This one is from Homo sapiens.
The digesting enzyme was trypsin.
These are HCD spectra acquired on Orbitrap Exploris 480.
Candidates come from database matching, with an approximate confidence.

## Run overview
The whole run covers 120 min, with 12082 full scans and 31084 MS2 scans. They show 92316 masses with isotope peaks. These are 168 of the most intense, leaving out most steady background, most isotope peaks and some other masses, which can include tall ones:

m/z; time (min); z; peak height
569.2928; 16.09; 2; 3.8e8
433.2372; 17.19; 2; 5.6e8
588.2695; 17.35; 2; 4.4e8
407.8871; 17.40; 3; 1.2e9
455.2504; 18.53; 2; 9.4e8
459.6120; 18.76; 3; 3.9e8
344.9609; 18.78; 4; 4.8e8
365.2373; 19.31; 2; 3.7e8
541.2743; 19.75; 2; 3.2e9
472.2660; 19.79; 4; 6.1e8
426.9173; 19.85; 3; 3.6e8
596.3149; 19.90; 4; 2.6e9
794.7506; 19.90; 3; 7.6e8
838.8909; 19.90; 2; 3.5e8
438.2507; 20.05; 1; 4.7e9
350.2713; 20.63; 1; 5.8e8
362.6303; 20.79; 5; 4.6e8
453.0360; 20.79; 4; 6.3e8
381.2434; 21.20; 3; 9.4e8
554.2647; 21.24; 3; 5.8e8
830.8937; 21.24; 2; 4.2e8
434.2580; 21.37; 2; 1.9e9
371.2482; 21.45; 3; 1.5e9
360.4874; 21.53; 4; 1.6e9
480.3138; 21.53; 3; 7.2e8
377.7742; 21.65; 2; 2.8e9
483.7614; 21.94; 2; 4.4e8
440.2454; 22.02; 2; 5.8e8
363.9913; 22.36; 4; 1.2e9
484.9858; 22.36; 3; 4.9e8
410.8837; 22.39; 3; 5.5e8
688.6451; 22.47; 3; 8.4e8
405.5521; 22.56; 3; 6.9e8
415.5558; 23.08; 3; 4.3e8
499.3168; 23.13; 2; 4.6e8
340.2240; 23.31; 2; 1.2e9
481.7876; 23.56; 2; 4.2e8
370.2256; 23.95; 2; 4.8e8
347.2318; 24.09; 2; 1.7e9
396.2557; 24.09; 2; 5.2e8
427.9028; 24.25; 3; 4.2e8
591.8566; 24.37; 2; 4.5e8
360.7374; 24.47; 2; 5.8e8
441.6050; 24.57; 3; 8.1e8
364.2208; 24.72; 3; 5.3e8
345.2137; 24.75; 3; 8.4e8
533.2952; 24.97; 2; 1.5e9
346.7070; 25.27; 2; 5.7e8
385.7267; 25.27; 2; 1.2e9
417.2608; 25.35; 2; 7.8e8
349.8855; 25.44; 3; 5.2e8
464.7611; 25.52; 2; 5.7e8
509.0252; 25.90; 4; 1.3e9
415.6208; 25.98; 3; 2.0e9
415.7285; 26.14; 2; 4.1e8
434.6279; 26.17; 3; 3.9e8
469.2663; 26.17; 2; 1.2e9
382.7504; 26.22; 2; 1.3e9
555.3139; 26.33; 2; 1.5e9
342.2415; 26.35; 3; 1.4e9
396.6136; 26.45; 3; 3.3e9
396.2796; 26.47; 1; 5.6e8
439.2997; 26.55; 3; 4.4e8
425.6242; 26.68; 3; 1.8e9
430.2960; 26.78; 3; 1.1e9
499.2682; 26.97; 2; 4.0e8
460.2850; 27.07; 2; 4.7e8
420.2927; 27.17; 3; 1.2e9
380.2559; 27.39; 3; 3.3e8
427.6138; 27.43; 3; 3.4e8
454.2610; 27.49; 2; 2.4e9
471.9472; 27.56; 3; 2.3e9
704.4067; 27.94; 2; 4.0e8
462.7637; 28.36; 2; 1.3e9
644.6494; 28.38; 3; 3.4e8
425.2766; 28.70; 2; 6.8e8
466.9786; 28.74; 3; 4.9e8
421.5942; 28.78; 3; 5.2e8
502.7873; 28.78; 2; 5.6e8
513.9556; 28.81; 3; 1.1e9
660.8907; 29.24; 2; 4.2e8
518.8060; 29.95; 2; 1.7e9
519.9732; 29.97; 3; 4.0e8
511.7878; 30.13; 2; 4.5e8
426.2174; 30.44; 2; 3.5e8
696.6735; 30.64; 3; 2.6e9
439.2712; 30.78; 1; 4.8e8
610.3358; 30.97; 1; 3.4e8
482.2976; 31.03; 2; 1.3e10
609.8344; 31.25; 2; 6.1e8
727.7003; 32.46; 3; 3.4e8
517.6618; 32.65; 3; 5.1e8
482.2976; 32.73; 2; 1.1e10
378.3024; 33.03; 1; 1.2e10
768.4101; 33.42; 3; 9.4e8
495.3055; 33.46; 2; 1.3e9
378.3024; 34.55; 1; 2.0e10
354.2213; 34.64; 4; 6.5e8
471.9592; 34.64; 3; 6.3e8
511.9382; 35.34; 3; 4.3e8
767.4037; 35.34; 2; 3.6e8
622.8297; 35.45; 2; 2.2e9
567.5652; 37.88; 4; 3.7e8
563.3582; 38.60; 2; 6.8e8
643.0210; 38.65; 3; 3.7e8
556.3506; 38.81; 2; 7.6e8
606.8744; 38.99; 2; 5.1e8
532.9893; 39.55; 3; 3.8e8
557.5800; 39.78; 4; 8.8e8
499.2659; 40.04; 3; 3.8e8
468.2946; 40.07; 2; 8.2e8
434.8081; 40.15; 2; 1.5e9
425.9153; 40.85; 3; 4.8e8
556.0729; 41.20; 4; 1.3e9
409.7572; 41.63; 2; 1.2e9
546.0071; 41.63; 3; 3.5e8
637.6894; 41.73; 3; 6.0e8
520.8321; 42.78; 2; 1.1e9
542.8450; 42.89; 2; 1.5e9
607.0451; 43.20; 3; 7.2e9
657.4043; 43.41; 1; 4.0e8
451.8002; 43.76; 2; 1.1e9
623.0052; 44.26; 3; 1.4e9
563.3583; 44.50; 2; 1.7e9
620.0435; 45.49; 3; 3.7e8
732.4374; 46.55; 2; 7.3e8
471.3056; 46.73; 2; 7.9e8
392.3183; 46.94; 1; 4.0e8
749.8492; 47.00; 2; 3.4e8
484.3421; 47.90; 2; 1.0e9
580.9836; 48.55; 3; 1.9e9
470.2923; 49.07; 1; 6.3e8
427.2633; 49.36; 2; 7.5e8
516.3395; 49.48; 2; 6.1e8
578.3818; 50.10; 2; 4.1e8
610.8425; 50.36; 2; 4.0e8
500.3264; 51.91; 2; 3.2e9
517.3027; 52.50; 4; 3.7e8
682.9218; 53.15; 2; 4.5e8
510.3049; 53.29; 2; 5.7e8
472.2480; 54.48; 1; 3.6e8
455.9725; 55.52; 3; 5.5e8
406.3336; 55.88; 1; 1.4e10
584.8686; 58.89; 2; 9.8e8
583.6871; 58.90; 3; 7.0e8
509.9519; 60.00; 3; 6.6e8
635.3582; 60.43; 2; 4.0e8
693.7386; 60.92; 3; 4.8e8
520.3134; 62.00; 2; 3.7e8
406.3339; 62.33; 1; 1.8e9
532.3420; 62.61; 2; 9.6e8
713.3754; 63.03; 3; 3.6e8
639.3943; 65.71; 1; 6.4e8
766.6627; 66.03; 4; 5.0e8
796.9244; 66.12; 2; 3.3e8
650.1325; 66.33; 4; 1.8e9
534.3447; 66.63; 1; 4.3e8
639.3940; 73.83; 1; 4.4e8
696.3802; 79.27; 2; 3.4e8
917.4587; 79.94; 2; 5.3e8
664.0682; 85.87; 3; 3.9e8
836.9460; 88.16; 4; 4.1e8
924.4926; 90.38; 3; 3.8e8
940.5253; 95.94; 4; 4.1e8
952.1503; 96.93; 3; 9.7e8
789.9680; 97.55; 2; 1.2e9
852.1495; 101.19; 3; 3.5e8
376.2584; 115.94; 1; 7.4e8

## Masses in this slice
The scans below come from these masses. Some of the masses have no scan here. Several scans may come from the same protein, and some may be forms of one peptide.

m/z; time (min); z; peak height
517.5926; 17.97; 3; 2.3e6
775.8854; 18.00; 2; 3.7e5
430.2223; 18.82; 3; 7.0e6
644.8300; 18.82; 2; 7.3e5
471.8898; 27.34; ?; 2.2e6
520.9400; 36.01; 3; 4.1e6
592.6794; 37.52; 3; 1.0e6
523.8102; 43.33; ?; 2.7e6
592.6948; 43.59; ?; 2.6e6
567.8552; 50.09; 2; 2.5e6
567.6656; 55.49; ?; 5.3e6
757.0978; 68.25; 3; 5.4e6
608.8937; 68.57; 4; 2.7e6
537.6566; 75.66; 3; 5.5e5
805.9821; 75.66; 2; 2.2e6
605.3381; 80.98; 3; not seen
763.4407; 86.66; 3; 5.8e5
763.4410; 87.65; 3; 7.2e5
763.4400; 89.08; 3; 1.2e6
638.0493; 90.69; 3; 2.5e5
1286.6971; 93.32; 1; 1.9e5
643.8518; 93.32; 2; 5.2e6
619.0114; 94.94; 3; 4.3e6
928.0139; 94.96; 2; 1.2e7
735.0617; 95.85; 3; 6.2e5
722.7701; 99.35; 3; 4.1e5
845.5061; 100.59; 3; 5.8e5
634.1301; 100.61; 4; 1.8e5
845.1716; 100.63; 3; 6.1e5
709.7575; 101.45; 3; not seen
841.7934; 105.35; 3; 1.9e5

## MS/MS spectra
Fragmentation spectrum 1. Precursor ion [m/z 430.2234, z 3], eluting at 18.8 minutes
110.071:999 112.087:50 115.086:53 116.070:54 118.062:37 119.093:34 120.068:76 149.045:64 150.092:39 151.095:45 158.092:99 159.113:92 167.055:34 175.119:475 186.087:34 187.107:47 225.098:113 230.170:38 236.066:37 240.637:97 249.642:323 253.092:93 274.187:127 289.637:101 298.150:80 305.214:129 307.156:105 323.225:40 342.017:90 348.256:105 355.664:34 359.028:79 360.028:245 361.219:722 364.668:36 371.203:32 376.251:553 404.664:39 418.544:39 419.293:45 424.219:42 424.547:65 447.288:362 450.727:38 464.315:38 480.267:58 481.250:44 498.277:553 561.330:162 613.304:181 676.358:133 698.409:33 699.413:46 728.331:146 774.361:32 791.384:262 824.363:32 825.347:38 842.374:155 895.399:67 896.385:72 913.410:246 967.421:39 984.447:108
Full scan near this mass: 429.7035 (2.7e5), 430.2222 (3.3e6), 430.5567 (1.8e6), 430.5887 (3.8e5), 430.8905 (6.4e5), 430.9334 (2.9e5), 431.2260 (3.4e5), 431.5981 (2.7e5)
Suggested sequence: (+304.21)-AANDDHSVR
How sure: almost certain
Source protein: Inactive carboxypeptidase-like protein X2 (CPXM2, Q8N436)
Assignments: {"immonium H": 110.071, "y3": 361.219, "b1": 376.251, "y4": 498.277, "y1": 175.119, "b2": 447.288, "y4²⁺": 249.642, "b5": 791.384, "y8": 913.410, "y5": 613.304, "b3": 561.330, "y7": 842.374, "y6": 728.331, "b4": 676.358, "tag ion": 305.214, "y2": 274.187, "internal HS": 225.098, "y5²⁺": 307.156, "a1": 348.256, "y1-NH3": 158.092, "y4-H2O²⁺": 240.637, "internal DH": 253.092, "internal SV-CO": 159.113, "y5-H2O²⁺": 298.150, "y8-NH3": 896.385, "y8-H2O": 895.399, "parent-NH3³⁺": 424.547, "y4-H2O": 480.267, "immonium R-NH3": 112.087, "internal SV": 187.107, "a2": 419.293, "y4-NH3": 481.250, "parent-H2O³⁺": 424.219, "y7-NH3": 825.347, "y6²⁺": 364.668, "internal AN": 186.087, "y6-H2O²⁺": 355.664, "b5-NH3": 774.361, "y7-H2O": 824.363}

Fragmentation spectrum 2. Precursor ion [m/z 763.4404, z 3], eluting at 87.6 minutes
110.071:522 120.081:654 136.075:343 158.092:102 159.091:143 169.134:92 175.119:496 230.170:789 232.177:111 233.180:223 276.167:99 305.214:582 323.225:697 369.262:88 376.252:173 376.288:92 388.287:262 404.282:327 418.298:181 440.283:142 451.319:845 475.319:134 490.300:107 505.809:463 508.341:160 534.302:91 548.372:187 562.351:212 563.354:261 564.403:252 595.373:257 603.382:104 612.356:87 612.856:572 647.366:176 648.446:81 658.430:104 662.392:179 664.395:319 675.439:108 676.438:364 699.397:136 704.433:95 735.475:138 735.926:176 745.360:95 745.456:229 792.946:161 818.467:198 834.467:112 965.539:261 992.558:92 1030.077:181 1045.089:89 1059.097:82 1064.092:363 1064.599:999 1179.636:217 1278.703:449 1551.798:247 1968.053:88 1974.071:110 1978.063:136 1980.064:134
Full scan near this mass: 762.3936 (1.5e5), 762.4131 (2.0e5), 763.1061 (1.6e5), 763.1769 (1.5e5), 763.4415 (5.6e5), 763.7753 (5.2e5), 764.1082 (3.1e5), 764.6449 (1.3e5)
Suggested sequence: (+304.21)-K(+304.21)GTDVN(+0.98)VFNTILTTR
How sure: almost certain
Source protein: Annexin A1 (ANXA1, P04083)
Assignments: {"y9": 1064.599, "immonium F": 120.081, "tag ion": 305.214, "b6²⁺": 612.856, "y1": 175.119, "b4²⁺": 505.809, "y11": 1278.703, "y8": 965.539, "y14": 1551.798, "y10": 1179.636, "y7": 818.467, "b7²⁺": 662.392, "b8²⁺": 735.926, "b9²⁺": 792.946, "b10-H2O²⁺": 834.467, "y4": 490.300, "y5": 603.382, "y1-NH3": 158.092, "y2": 276.167, "y6": 704.433, "b1²⁺": 369.262}

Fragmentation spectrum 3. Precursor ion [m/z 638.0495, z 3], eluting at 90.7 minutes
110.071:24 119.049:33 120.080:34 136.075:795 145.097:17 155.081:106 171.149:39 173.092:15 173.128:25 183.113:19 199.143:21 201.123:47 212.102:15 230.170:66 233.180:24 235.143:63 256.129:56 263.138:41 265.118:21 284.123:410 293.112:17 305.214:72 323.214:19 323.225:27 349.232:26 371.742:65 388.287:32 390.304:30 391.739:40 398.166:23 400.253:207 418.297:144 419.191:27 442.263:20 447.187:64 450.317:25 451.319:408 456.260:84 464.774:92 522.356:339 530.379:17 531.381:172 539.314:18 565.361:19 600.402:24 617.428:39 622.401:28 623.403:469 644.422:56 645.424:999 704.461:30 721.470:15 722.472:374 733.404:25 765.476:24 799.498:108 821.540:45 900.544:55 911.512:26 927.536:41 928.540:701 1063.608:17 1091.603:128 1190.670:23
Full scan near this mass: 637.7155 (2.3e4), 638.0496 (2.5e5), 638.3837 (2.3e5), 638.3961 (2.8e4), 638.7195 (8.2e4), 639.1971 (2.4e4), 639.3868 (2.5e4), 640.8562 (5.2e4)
Suggested sequence: (+304.21)-LLNPGEYVVTAK(+304.21)
How sure: almost certain
Source protein: Inactive carboxypeptidase-like protein X2 (CPXM2, Q8N436)
Assignments: {"b3": 645.424, "immonium Y": 136.075, "b6": 928.540, "y3": 623.403, "internal PGE": 284.123, "y1": 451.319, "y4": 722.472, "y2": 522.356, "b2": 531.381, "b1": 418.297, "b7": 1091.603, "b5": 799.498, "internal PG": 155.081, "tag ion": 305.214, "internal PGEY": 447.187, "internal YV-CO": 235.143, "a6": 900.544, "internal VT": 201.123, "y5": 821.540, "internal YV": 263.138, "a3": 617.428, "internal VV-CO": 171.149, "a1": 390.304, "y4-H2O": 704.461, "b6-NH3": 911.512, "internal VT-CO": 173.128, "b8": 1190.670, "internal NPGE": 398.166, "internal EY-CO": 265.118, "internal VV": 199.143, "internal VT-H2O": 183.113, "a7": 1063.608, "internal EY": 293.112, "internal TA-CO": 145.097, "internal TA": 173.092, "internal NP": 212.102}

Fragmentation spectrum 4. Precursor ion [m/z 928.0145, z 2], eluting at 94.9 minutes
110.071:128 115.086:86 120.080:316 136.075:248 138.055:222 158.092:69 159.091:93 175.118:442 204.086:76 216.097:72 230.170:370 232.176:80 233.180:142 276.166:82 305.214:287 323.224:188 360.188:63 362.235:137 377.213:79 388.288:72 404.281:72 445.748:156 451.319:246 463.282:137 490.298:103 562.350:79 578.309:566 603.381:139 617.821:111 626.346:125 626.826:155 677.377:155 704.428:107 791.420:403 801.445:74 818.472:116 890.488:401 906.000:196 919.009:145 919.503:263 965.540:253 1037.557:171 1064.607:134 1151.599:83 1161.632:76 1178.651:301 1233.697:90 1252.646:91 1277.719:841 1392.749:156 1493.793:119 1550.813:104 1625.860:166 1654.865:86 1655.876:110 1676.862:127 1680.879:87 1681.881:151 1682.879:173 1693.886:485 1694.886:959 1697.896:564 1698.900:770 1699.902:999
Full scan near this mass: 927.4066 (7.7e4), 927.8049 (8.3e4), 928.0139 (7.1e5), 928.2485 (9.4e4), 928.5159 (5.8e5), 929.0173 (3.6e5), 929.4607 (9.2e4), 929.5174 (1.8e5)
Relative to scan 2, this peptide measures about 433.28 Da lighter. Shared peaks include scan 2's y1, y2, y4, y5, y6, y7, y8 and y9.
Suggested sequence: (+304.21)-GTDVNVFNTILTTR
How sure: almost certain
Source protein: Annexin A1 (ANXA1, P04083)
Assignments: {"y11": 1277.719, "b3": 578.309, "y1": 175.118, "b5": 791.420, "b6": 890.488, "immonium F": 120.080, "y10": 1178.651, "tag ion": 305.214, "parent-NH3²⁺": 919.503, "y8": 965.540, "b7": 1037.557, "y12": 1392.749, "b4": 677.377, "parent-H2O²⁺": 919.009, "y5": 603.381, "b1": 362.235, "b2": 463.282, "y9": 1064.607, "y13": 1493.793, "y7": 818.472, "y6": 704.428, "y4": 490.298, "b9": 1252.646, "b8": 1151.599, "y2": 276.166, "y3": 377.213, "y10-NH3": 1161.632, "y7-NH3": 801.445, "internal NT": 216.097, "y1-NH3": 158.092, "y3-NH3": 360.188}

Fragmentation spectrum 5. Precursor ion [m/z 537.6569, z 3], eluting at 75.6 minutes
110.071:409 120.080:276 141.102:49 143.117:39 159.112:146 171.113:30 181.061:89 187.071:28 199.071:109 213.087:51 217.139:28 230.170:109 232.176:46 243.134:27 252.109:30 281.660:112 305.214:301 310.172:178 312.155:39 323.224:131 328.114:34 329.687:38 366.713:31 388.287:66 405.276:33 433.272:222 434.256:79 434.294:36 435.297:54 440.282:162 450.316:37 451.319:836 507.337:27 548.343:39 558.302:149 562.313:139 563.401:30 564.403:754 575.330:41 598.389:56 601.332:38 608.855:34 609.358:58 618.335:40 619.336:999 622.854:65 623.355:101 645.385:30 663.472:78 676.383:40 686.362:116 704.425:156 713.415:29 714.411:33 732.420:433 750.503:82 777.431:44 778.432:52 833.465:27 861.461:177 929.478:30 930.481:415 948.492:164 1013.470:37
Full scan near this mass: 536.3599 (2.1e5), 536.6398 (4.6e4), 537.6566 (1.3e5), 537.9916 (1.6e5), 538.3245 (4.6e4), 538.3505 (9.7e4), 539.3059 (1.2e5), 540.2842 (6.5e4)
Suggested sequence: (+304.21)-QEGLESVLK(+304.21)
How sure: almost certain
Source protein: Junction plakoglobin (JUP, P14923)
Assignments: {"b3": 619.336, "y1": 451.319, "y2": 564.403, "b4": 732.420, "b6-H2O": 930.481, "tag ion": 305.214, "b1": 433.272, "b5": 861.461, "b6": 948.492, "a4": 704.425, "b2": 562.313, "y4": 750.503, "y3": 663.472, "internal GL-CO": 143.117, "y1-NH3": 434.294, "b4-H2O": 714.411, "a1": 405.276, "internal GL": 171.113, "internal EG": 187.071, "internal LE": 243.134, "a5": 833.465}

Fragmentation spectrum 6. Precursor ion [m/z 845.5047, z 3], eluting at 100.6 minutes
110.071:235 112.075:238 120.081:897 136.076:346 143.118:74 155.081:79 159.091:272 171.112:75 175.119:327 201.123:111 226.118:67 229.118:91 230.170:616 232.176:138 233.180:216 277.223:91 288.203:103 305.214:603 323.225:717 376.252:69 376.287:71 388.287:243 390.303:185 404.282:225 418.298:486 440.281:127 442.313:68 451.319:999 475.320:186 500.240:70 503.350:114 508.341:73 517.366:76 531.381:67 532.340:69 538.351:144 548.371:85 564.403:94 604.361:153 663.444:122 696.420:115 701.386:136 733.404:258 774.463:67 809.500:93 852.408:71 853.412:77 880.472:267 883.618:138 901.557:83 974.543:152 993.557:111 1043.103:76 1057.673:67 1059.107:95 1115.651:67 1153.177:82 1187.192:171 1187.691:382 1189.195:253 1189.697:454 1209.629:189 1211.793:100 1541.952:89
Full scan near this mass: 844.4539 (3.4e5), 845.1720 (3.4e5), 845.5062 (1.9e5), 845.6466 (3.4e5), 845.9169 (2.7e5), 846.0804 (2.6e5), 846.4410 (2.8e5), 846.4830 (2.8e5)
Suggested sequence: (+304.21)-IGEEFLTDLSQLK(+304.21)K(+304.21) isolated at M+1
How sure: highly likely
Source protein: Glycogen phosphorylase, brain form (PYGB, P11216)
Assignments: {"y1": 451.319, "immonium F": 120.081, "tag ion": 305.214, "b1": 418.298, "b5": 880.472, "b4": 733.404, "b8": 1209.629, "b2": 475.320, "a1": 390.303, "b3": 604.361, "y2": 883.618, "b6": 993.557, "y5": 1211.793, "y2²⁺": 442.313}

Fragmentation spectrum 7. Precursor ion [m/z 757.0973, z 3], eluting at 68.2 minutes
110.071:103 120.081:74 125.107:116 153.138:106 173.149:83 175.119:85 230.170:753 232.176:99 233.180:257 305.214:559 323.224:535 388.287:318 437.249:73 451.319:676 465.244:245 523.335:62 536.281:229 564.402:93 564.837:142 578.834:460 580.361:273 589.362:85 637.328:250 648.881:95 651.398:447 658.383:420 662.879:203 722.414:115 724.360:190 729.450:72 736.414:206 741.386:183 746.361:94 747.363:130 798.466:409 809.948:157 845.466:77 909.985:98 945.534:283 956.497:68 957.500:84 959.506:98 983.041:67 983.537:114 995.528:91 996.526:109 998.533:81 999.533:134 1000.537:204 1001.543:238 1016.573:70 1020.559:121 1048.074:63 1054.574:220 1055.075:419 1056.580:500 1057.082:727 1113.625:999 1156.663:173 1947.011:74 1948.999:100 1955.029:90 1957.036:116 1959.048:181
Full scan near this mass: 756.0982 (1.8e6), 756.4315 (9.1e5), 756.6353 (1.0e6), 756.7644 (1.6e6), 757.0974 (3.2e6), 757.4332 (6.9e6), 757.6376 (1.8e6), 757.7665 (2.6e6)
Suggested sequence: (+304.21)-C(+57.02)ATSK(+304.21)PAFFAEK(+304.21)
How sure: almost certain
Source protein: Annexin A1 (ANXA1, P04083)
Assignments: {"y7": 1113.625, "y1": 451.319, "tag ion": 305.214, "b5²⁺": 578.834, "y3": 651.398, "y4": 798.466, "y5": 945.534, "y2": 580.361, "b3": 637.328, "b1": 465.244, "b2": 536.281, "b8²⁺": 736.414, "b7²⁺": 662.879, "b4": 724.360, "b5": 1156.663, "b9²⁺": 809.948, "b11²⁺": 909.985, "b10²⁺": 845.466, "immonium F": 120.081, "a1": 437.249, "y6": 1016.573}

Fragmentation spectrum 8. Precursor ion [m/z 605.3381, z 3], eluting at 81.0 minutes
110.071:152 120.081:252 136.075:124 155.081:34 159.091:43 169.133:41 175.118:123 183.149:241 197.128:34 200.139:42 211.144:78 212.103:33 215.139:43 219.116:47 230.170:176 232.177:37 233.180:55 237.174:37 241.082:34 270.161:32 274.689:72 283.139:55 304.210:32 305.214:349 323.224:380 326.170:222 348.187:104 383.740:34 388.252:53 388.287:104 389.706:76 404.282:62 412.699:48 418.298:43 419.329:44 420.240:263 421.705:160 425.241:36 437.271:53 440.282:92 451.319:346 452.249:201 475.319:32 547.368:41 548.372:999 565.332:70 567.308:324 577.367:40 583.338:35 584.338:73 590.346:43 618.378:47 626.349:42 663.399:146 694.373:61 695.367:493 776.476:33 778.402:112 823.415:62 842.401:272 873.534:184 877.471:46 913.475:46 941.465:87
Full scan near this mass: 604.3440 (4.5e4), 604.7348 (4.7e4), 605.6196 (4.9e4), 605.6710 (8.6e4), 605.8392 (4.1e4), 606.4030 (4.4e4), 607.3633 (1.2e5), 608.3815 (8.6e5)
Suggested sequence: (+304.21)-N(+0.98)FQM(+15.99)VPLDPK(+304.21)
How sure: almost certain
Source protein: Thrombospondin-2 (THBS2, P35442)
Assignments: {"y2": 548.372, "b3": 695.367, "tag ion": 305.214, "y1": 451.319, "b2": 567.308, "b4": 842.401, "b1": 420.240, "immonium F": 120.081, "internal PL-CO": 183.149, "internal PLD": 326.170, "y5": 873.534, "y3": 663.399, "b4-CH4SO": 778.402, "b5": 941.465, "internal PL": 211.144, "y2²⁺": 274.689, "y5²⁺": 437.271, "a5": 913.475, "b5-CH4SO": 877.471, "internal VP-CO": 169.133, "internal VPLD": 425.241, "internal VP": 197.128, "y4": 776.476}

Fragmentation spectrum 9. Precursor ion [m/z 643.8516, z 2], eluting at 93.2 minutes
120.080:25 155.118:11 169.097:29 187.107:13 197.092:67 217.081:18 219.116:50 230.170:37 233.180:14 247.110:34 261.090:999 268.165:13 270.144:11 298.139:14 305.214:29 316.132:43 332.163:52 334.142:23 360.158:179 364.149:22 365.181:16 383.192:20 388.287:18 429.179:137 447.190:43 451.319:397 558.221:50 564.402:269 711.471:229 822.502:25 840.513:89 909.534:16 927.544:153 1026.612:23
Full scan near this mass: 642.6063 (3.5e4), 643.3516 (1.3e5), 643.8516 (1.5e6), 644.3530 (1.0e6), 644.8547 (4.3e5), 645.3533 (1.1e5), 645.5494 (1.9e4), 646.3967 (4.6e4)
Suggested sequence: (+42.01)-AM(+15.99)VSEFLK(+304.21)
How sure: almost certain
Source protein: Annexin A1 (ANXA1, P04083)
Assignments: {"b2": 261.090, "y1": 451.319, "y2": 564.402, "y3": 711.471, "b3": 360.158, "y5": 927.544, "b4-H2O": 429.179, "y4": 840.513, "b2-CH4SO": 197.092, "a3": 332.163, "internal M(+15.99)V-CO": 219.116, "b5-H2O": 558.221, "b4": 447.190, "internal M(+15.99)VS-H2O": 316.132, "internal M(+15.99)V": 247.110, "tag ion": 305.214, "internal VS-H2O": 169.097, "immonium F": 120.080, "y4-H2O": 822.502, "y6": 1026.612, "internal M(+15.99)VS": 334.142, "internal SEF": 364.149, "b4-CH4SO": 383.192, "internal SE": 217.081, "y5-H2O": 909.534, "internal VS": 187.107}

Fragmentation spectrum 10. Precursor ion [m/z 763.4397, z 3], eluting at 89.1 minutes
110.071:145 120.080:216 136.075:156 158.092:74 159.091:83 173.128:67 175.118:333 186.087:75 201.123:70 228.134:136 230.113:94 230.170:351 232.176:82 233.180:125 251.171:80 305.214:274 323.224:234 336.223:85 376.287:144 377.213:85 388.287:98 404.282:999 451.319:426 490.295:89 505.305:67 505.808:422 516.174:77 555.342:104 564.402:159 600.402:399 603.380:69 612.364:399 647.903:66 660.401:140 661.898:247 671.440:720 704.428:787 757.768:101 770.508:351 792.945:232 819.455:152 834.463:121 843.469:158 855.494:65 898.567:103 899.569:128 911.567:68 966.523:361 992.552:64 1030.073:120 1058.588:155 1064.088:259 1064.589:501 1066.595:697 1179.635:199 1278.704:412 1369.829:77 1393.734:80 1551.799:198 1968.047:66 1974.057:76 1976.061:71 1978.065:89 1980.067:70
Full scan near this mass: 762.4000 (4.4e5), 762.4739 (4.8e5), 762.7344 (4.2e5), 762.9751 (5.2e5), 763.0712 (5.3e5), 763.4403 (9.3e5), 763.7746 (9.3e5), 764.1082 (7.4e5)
The same precursor as scan 2. A modification may sit on another residue here, which would move the fragments between the two sites. Shared peaks include that scan's b9²⁺, y1, y4, y5, y6, y10, y11 and y14.
Suggested sequence: (+304.21)-K(+304.21)GTDVNVFN(+0.98)TILTTR
How sure: almost certain
Source protein: Annexin A1 (ANXA1, P04083)
Assignments: {"y6": 704.428, "b4²⁺": 505.808, "y11": 1278.704, "b6²⁺": 612.364, "y8": 966.523, "y1": 175.118, "tag ion": 305.214, "b7²⁺": 661.898, "b9²⁺": 792.945, "immonium F": 120.080, "y10": 1179.635, "y14": 1551.799, "b10²⁺": 843.469, "y7": 819.455, "b10-H2O²⁺": 834.463, "b5²⁺": 555.342, "parent-NH3³⁺": 757.768, "y4": 490.295, "y3": 377.213, "y12": 1393.734, "y1-NH3": 158.092, "y5": 603.380}

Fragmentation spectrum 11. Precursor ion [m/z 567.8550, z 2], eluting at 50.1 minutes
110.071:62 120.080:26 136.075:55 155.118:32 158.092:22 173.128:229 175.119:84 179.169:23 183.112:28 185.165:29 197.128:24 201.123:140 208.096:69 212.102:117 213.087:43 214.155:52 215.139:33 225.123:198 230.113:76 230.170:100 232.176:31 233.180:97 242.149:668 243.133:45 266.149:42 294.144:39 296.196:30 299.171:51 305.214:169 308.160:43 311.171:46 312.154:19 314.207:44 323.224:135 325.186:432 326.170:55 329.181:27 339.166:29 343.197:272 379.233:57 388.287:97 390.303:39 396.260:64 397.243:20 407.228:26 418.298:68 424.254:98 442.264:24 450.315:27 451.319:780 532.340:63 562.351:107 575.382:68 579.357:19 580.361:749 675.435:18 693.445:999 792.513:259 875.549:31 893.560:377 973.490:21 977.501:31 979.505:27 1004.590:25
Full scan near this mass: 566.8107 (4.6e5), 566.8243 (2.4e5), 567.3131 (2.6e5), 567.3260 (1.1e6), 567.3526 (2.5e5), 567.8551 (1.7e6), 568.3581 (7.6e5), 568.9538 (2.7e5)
Suggested sequence: LQTVLEK(+304.21)
How sure: almost certain
Source protein: Alpha-parvin (PARVA, Q9NVD7)
Assignments: {"y3": 693.445, "y1": 451.319, "y2": 580.361, "b2": 242.149, "b3-H2O": 325.186, "y5": 893.560, "b3": 343.197, "y4": 792.513, "internal TV-CO": 173.128, "b2-NH3": 225.123, "tag ion": 305.214, "internal TV": 201.123, "internal QT-H2O": 212.102, "y2-H2O": 562.351, "b4-H2O": 424.254, "internal QT": 230.113, "b3-NH3": 326.170, "a2": 214.155, "internal QTV-H2O": 311.171, "internal LE": 243.133, "internal TVL": 314.207, "internal LE-CO": 215.139, "y5-H2O": 875.549, "internal TVL-H2O": 296.196, "internal TV-H2O": 183.112, "internal QTV": 329.181, "y6-NH3": 1004.590, "b4": 442.264, "y3-H2O": 675.435}

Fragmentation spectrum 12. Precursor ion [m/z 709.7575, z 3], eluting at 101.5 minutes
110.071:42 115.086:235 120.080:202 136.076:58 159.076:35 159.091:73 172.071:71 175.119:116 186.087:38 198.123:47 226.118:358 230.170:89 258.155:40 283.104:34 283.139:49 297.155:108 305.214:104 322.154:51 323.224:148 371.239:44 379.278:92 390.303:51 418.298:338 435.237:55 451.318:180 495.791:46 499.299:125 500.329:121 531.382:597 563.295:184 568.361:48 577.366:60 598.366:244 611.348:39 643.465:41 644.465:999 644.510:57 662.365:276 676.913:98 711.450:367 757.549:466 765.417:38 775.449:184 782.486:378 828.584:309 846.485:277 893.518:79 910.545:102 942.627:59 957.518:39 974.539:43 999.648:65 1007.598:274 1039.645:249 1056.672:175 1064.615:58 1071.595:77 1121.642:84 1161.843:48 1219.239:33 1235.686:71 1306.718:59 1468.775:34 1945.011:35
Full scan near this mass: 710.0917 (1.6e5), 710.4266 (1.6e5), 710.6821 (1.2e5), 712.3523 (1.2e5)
Suggested sequence: (+304.21)-LIILANGGPQALVQIM(+15.99)R
How sure: almost certain
Source protein: Junction plakoglobin (JUP, P14923)
Assignments: {"b3": 644.465, "b2": 531.382, "b4": 757.549, "y7-CH4SO": 782.486, "y6-CH4SO": 711.450, "internal PQ": 226.118, "b1": 418.298, "b5": 828.584, "y7": 846.485, "y5": 662.365, "y9-CH4SO": 1007.598, "b8-NH3": 1039.645, "y5-CH4SO": 598.366, "y6": 775.449, "y4": 563.295, "b8": 1056.672, "y4-CH4SO": 499.299, "y1": 175.119, "internal PQA": 297.155, "tag ion": 305.214, "y8-CH4SO": 910.545, "y11-CH4SO": 1121.642, "y9": 1071.595, "internal NG": 172.071, "y12-CH4SO": 1235.686, "b7": 999.648, "y13-CH4SO": 1306.718, "b6": 942.627, "y10-CH4SO": 1064.615, "y3": 435.237, "y2": 322.154, "a1": 390.303, "internal GPQ": 283.139, "internal PQ-CO": 198.123, "y3-CH4SO": 371.239, "y8": 974.539, "y2-CH4SO": 258.155, "y8-NH3": 957.518, "internal AN": 186.087}

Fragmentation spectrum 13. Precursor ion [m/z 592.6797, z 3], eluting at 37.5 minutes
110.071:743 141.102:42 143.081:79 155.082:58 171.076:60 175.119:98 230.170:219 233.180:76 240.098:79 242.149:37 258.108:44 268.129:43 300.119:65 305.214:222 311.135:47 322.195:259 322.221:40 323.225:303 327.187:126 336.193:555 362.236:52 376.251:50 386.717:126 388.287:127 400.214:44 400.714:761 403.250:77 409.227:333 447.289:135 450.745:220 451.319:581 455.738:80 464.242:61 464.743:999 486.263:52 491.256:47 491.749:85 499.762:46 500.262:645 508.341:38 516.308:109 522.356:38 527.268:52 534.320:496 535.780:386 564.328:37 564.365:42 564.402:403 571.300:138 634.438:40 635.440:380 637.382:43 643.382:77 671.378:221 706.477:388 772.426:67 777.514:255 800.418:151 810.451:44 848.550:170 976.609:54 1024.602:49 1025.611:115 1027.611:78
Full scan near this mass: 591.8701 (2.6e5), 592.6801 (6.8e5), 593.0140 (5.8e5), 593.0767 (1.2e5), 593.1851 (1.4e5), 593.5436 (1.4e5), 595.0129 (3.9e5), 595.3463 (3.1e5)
Suggested sequence: (+304.21)-AASHEQAAAALK(+304.21)
How sure: almost certain
Source protein: Disks large homolog 1 (DLG1, Q12959)
Assignments: {"b6²⁺": 464.743, "b5²⁺": 400.714, "immonium H": 110.071, "b7²⁺": 500.262, "y1": 451.319, "b4²⁺": 336.193, "b3": 534.320, "y2": 564.402, "y4": 706.477, "b8²⁺": 535.780, "y3": 635.440, "y5": 777.514, "tag ion": 305.214, "b4": 671.378, "y6": 848.550, "b5": 800.418, "b9²⁺": 571.300, "b2": 447.289, "b4-H2O²⁺": 327.187, "b3-H2O": 516.308, "b7-NH3²⁺": 491.749, "b6-H2O²⁺": 455.738, "internal AA": 143.081, "internal EQ-H2O": 240.098, "a4": 643.382, "a5": 772.426, "y7": 976.609, "b8-NH3²⁺": 527.268, "b1": 376.251, "b7-H2O²⁺": 491.256, "internal EQ": 258.108}

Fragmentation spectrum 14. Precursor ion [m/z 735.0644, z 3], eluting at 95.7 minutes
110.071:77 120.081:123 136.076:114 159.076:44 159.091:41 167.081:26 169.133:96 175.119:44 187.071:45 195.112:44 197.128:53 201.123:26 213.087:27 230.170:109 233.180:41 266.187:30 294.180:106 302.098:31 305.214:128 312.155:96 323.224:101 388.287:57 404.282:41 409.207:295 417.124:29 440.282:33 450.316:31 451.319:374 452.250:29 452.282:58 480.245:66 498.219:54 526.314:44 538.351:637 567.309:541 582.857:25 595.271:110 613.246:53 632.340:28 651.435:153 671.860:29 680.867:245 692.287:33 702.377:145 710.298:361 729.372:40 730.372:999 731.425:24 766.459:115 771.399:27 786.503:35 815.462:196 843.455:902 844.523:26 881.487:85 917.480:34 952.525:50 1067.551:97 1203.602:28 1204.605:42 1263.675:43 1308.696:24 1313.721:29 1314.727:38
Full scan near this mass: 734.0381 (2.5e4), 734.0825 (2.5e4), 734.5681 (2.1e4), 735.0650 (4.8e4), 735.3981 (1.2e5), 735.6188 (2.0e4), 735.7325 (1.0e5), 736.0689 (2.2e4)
Suggested sequence: (+304.21)-FDYIPPVN(+0.98)ADDLSK(+304.21)
How sure: almost certain
Source protein: Thrombospondin-2 (THBS2, P35442)
Assignments: {"b3": 730.372, "b4": 843.455, "y2": 538.351, "b2": 567.309, "y1": 451.319, "internal PPVN(+0.98)": 409.207, "y10²⁺": 680.867, "a4": 815.462, "y3": 651.435, "a3": 702.377, "tag ion": 305.214, "immonium F": 120.081, "y4": 766.459, "immonium Y": 136.076, "internal PPVN(+0.98)AD": 595.271, "internal PPV": 294.180, "y7": 1067.551, "internal PVN(+0.98)": 312.155, "internal PV-CO": 169.133, "y5": 881.487, "internal PPVN(+0.98)A": 480.245, "b1": 452.282, "internal PVN(+0.98)AD": 498.219, "internal PVN(+0.98)ADD": 613.246, "internal PV": 197.128, "y6": 952.525, "internal N(+0.98)A": 187.071, "internal N(+0.98)A-CO": 159.076, "internal PP": 195.112, "y9": 1263.675, "internal N(+0.98)AD": 302.098, "y10-H2O²⁺": 671.860, "internal N(+0.98)ADD": 417.124, "y9²⁺": 632.340, "internal LS": 201.123}

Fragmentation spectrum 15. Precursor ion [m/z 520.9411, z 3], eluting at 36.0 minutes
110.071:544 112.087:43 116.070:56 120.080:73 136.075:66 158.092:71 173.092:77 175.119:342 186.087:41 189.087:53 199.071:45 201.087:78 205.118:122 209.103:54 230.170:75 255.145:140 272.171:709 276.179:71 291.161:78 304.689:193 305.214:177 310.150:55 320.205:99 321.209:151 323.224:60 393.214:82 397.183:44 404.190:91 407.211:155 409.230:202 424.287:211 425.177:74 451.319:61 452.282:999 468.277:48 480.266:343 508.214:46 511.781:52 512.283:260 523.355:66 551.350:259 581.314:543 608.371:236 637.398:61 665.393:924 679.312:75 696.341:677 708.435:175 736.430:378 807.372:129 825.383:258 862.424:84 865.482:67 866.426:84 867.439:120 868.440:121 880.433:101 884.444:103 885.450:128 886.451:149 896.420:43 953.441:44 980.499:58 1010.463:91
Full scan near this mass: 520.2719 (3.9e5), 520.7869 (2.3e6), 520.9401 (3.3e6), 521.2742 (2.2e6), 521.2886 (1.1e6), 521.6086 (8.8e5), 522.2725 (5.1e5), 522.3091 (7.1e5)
Suggested sequence: (+304.21)-FVGGAEN(+0.98)TAHPR
How sure: almost certain
Source protein: Insulin-like growth factor-binding protein 5 (IGFBP5, P24593)
Assignments: {"b1": 452.282, "b4": 665.393, "y2": 272.171, "y6": 696.341, "immonium H": 110.071, "y5": 581.314, "b5": 736.430, "y4": 480.266, "y1": 175.119, "b2": 551.350, "y7": 825.383, "b3": 608.371, "a1": 424.287, "y3": 409.230, "tag ion": 305.214, "a5": 708.435, "y2-NH3": 255.145, "y7-H2O": 807.372, "y3²⁺": 205.118, "y7-H2O²⁺": 404.190, "y10": 1010.463, "internal AE": 201.087, "y5²⁺": 291.161, "internal TA": 173.092, "y6-NH3": 679.312, "internal N(+0.98)TAH": 425.177, "immonium F": 120.080, "y1-NH3": 158.092, "a2": 523.355, "a4": 637.398, "b7": 980.499, "internal TAH": 310.150, "internal AH": 209.103, "y9": 953.441, "immonium R-NH3": 112.087, "y8": 896.420, "internal GGA": 186.087}

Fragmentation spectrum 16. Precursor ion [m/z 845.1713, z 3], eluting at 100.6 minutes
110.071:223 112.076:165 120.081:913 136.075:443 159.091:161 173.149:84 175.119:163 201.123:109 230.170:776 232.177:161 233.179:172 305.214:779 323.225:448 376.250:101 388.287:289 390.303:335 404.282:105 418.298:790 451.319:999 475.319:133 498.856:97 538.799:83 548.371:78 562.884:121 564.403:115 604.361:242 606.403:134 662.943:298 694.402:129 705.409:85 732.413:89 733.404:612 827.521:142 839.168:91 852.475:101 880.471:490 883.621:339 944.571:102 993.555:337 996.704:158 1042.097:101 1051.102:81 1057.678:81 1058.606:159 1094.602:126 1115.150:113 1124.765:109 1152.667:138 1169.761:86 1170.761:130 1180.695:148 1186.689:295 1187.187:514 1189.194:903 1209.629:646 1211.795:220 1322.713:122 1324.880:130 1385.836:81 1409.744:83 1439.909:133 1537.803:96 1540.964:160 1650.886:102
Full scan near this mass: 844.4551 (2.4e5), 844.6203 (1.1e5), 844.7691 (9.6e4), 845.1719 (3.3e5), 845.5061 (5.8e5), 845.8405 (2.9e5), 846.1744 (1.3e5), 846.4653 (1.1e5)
Suggested sequence: (+304.21)-IGEEFLTDLSQLK(+304.21)K(+304.21)
How sure: almost certain
Source protein: Glycogen phosphorylase, brain form (PYGB, P11216)
Assignments: {"y1": 451.319, "immonium F": 120.081, "b1": 418.298, "tag ion": 305.214, "b8": 1209.629, "b4": 733.404, "b5": 880.471, "y2": 883.621, "b6": 993.555, "a1": 390.303, "y6²⁺": 662.943, "b3": 604.361, "y5": 1211.795, "y8": 1540.964, "y13²⁺": 1058.606, "y3": 996.704, "y9²⁺": 827.521, "y5²⁺": 606.403, "y7": 1439.909, "b2": 475.319, "y6": 1324.880, "b7": 1094.602, "b9": 1322.713, "y4²⁺": 562.884, "y4": 1124.765, "internal LS": 201.123, "b12": 1650.886, "b13²⁺": 1042.097, "a5": 852.475, "y3²⁺": 498.856, "b11": 1537.803, "parent-H2O³⁺": 839.168, "a4": 705.409, "b10": 1409.744}

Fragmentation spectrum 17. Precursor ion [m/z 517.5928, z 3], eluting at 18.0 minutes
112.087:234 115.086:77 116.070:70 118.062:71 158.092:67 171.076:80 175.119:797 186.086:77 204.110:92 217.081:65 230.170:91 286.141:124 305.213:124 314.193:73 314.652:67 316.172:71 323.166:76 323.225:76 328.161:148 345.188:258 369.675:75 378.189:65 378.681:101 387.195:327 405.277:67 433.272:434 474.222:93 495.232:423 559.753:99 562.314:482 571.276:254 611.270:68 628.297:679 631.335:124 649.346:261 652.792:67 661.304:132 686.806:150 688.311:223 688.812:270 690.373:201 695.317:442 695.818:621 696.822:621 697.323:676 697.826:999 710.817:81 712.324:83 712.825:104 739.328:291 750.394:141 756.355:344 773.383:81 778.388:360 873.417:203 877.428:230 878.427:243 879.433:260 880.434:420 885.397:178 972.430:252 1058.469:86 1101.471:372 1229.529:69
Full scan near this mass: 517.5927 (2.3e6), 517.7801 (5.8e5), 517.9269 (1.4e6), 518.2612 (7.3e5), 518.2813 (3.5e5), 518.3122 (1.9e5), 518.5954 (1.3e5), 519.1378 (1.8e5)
Suggested sequence: (+304.21)-QESEQGPC(+57.02)RR
How sure: almost certain
Source protein: Insulin-like growth factor-binding protein 5 (IGFBP5, P24593)
Assignments: {"y1": 175.119, "y5-NH3": 628.297, "b2": 562.314, "b1": 433.272, "y8²⁺": 495.232, "y9-NH3": 1101.471, "b4": 778.388, "y6-NH3": 756.355, "y6²⁺": 387.195, "b3": 649.346, "y4-NH3": 571.276, "y8-NH3": 972.430, "immonium R-NH3": 112.087, "y7-NH3": 885.397, "a4": 750.394, "y4-NH3²⁺": 286.141, "tag ion": 305.213, "b3-H2O": 631.335, "y6-NH3²⁺": 378.681, "y9²⁺": 559.753, "y3-NH3": 474.222, "y6": 773.383, "internal QG": 186.086, "y5²⁺": 323.166, "y2-NH3": 314.193, "a1": 405.277, "y1-NH3": 158.092, "y5-NH3²⁺": 314.652, "internal ES": 217.081}

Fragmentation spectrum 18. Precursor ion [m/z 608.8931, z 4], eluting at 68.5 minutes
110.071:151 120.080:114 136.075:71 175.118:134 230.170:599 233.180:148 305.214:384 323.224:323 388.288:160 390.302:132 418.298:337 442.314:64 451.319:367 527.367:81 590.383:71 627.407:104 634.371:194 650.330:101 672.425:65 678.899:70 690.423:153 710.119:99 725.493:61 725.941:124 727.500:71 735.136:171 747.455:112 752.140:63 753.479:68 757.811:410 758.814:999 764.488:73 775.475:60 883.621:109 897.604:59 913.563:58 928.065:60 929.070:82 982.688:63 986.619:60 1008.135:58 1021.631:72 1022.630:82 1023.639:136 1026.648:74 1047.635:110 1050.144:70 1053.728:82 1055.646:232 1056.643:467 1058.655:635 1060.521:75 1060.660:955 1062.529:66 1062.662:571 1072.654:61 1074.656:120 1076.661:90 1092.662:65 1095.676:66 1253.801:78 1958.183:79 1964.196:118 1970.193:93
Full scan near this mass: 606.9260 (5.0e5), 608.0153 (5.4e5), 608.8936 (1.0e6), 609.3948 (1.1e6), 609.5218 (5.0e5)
Suggested sequence: (+304.21)-ISELK(+304.21)AEAVK(+304.21)K(+304.21)
How sure: almost certain
Source protein: Insulin-like growth factor-binding protein 5 (IGFBP5, P24593)
Assignments: {"tag ion": 305.214, "y1": 451.319, "b1": 418.298, "b3": 634.371, "b7²⁺": 690.423, "a1": 390.302, "b8²⁺": 725.941, "b4": 747.455, "y2": 883.621, "y6²⁺": 627.407, "y4": 1053.728, "y4²⁺": 527.367, "y6": 1253.801, "b5²⁺": 590.383, "y10³⁺": 672.425, "y2²⁺": 442.314, "y3": 982.688, "b9²⁺": 775.475, "y10²⁺": 1008.135}

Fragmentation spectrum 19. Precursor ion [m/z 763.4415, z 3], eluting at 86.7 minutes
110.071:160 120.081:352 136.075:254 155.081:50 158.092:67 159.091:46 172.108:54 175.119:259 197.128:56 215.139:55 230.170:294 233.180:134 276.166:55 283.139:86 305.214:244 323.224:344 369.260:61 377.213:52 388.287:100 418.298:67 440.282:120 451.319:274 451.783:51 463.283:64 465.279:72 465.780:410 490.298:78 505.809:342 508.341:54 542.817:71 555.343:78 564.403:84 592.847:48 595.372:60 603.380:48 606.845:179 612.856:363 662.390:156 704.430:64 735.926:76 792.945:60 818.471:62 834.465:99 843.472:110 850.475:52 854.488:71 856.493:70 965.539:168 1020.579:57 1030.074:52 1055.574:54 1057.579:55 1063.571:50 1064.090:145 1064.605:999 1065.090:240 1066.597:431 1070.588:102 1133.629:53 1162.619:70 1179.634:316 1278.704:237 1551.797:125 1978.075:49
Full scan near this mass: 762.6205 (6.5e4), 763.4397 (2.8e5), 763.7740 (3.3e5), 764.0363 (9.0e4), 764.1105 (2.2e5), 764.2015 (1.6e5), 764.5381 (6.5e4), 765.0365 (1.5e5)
The same precursor as scan 2. Recurring here: that scan's y5, y6, y7, y8, y9, y10, y11 and y14.
Suggested sequence: (+304.21)-K(+304.21)GTDVN(+0.98)VFNTILTTR
How sure: almost certain
Source protein: Annexin A1 (ANXA1, P04083)
Assignments: {"y9": 1064.605, "b6²⁺": 612.856, "immonium F": 120.081, "b4²⁺": 505.809, "y10": 1179.634, "y1": 175.119, "tag ion": 305.214, "y11": 1278.704, "y8": 965.539, "b7²⁺": 662.390, "y14": 1551.797, "b10²⁺": 843.472, "b10-H2O²⁺": 834.465, "y4": 490.298, "b5²⁺": 555.343, "b8²⁺": 735.926, "y1-NH3": 158.092, "y6": 704.430, "y7": 818.471, "b1²⁺": 369.260, "b9²⁺": 792.945, "internal TI-H2O": 197.128, "y2": 276.166, "internal TI": 215.139, "y3": 377.213, "y5": 603.380}

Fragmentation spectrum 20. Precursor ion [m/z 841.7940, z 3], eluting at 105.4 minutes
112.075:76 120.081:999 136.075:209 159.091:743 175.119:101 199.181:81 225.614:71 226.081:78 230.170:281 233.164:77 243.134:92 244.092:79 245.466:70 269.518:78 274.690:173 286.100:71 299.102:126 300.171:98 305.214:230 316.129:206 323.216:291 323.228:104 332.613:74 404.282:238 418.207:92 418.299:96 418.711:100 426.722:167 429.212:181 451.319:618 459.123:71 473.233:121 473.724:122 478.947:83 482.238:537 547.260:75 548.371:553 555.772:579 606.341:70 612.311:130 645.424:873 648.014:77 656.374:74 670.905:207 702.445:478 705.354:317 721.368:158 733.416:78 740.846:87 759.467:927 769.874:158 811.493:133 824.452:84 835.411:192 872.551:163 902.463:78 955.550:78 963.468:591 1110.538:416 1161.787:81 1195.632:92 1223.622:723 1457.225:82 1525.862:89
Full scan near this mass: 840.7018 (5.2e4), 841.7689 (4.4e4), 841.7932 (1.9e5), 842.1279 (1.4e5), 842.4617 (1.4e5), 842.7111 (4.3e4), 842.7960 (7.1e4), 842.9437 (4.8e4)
Suggested sequence: (+304.21)-VSN(+0.98)DNQFLWELIGGPPK(+304.21)
How sure: almost certain
Source protein: Thrombospondin-2 (THBS2, P35442)
Assignments: {"immonium F": 120.081, "y5": 759.467, "y3": 645.424, "immonium W": 159.091, "b8": 1223.622, "y1": 451.319, "b6": 963.468, "y2": 548.371, "y4": 702.445, "b7": 1110.538, "y3²⁺": 323.216, "b1": 404.282, "tag ion": 305.214, "internal WE": 316.129, "b5": 835.411, "internal LWE": 429.212, "y2²⁺": 274.690, "y6": 872.551, "b4": 721.368, "internal LW": 300.171, "internal EL": 243.134, "a8": 1195.632, "b3": 606.341}

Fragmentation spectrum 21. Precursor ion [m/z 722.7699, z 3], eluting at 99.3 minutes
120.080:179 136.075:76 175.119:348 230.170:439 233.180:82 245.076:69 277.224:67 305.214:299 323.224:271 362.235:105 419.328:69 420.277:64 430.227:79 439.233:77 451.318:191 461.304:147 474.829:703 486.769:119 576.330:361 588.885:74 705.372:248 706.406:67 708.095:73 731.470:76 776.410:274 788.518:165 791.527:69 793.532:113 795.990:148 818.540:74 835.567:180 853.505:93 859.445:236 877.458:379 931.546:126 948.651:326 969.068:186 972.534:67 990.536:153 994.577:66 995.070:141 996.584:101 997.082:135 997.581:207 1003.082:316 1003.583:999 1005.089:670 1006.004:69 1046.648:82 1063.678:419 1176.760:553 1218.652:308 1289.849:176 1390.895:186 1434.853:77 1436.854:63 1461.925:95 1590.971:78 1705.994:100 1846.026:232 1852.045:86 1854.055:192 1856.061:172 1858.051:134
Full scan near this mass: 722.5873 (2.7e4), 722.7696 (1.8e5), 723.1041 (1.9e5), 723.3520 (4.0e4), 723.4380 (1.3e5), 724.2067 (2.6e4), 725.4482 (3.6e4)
Suggested sequence: unknown

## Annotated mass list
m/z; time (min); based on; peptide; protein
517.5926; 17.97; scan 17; (+304.21)-QESEQGPC(+57.02)RR; IGFBP5
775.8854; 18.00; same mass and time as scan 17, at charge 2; (+304.21)-QESEQGPC(+57.02)RR; IGFBP5
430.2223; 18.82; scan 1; (+304.21)-AANDDHSVR; CPXM2
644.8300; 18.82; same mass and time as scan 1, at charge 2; (+304.21)-AANDDHSVR; CPXM2
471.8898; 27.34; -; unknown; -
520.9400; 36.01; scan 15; (+304.21)-FVGGAEN(+0.98)TAHPR; IGFBP5
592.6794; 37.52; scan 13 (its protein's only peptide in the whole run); (+304.21)-AASHEQAAAALK(+304.21); DLG1 (rests on one peptide)
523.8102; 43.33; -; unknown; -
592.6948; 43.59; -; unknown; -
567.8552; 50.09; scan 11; LQTVLEK(+304.21); PARVA
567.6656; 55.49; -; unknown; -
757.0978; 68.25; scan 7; (+304.21)-C(+57.02)ATSK(+304.21)PAFFAEK(+304.21); ANXA1
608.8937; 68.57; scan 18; (+304.21)-ISELK(+304.21)AEAVK(+304.21)K(+304.21); IGFBP5
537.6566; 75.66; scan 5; (+304.21)-QEGLESVLK(+304.21); JUP
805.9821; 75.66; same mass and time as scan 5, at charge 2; (+304.21)-QEGLESVLK(+304.21); JUP
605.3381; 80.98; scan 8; (+304.21)-N(+0.98)FQM(+15.99)VPLDPK(+304.21); THBS2
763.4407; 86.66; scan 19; (+304.21)-K(+304.21)GTDVN(+0.98)VFNTILTTR; ANXA1
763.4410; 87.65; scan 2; (+304.21)-K(+304.21)GTDVN(+0.98)VFNTILTTR; ANXA1
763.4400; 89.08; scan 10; (+304.21)-K(+304.21)GTDVNVFN(+0.98)TILTTR; ANXA1
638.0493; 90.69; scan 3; (+304.21)-LLNPGEYVVTAK(+304.21); CPXM2
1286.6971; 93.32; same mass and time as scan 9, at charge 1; (+42.01)-AM(+15.99)VSEFLK(+304.21); ANXA1
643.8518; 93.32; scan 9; (+42.01)-AM(+15.99)VSEFLK(+304.21); ANXA1
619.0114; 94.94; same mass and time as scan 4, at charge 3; (+304.21)-GTDVNVFNTILTTR; ANXA1
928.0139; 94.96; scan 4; (+304.21)-GTDVNVFNTILTTR; ANXA1
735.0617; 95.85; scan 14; (+304.21)-FDYIPPVN(+0.98)ADDLSK(+304.21); THBS2
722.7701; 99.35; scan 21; unknown; -
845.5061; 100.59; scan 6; (+304.21)-IGEEFLTDLSQLK(+304.21)K(+304.21) isolated at M+1; PYGB
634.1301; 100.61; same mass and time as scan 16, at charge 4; (+304.21)-IGEEFLTDLSQLK(+304.21)K(+304.21); PYGB
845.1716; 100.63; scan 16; (+304.21)-IGEEFLTDLSQLK(+304.21)K(+304.21); PYGB
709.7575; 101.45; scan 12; (+304.21)-LIILANGGPQALVQIM(+15.99)R; JUP
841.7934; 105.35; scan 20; (+304.21)-VSN(+0.98)DNQFLWELIGGPPK(+304.21); THBS2

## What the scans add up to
- Scans 1 and 3: 2 peptides of Inactive carboxypeptidase-like protein X2 (CPXM2, Q8N436). These scans cover residues 118-126 and 681-692 of its 756 residues.
- Scans 2, 4, 7, 9, 10 and 19: 4 peptides of Annexin A1 (ANXA1, P04083). These scans cover residues 2-9, 214-228 and 270-281 of its 346 residues.
- Scans 5 and 12: 2 peptides of Junction plakoglobin (JUP, P14923). These scans cover residues 304-320 and 386-394 of its 745 residues.
- Scans 8, 14 and 20: 3 peptides of Thrombospondin-2 (THBS2, P35442). These scans cover residues 60-73, 297-313 and 961-970 of its 1172 residues.
- Scans 15, 17 and 18: 3 peptides of Insulin-like growth factor-binding protein 5 (IGFBP5, P24593). These scans cover residues 144-154, 165-176 and 185-194 of its 272 residues.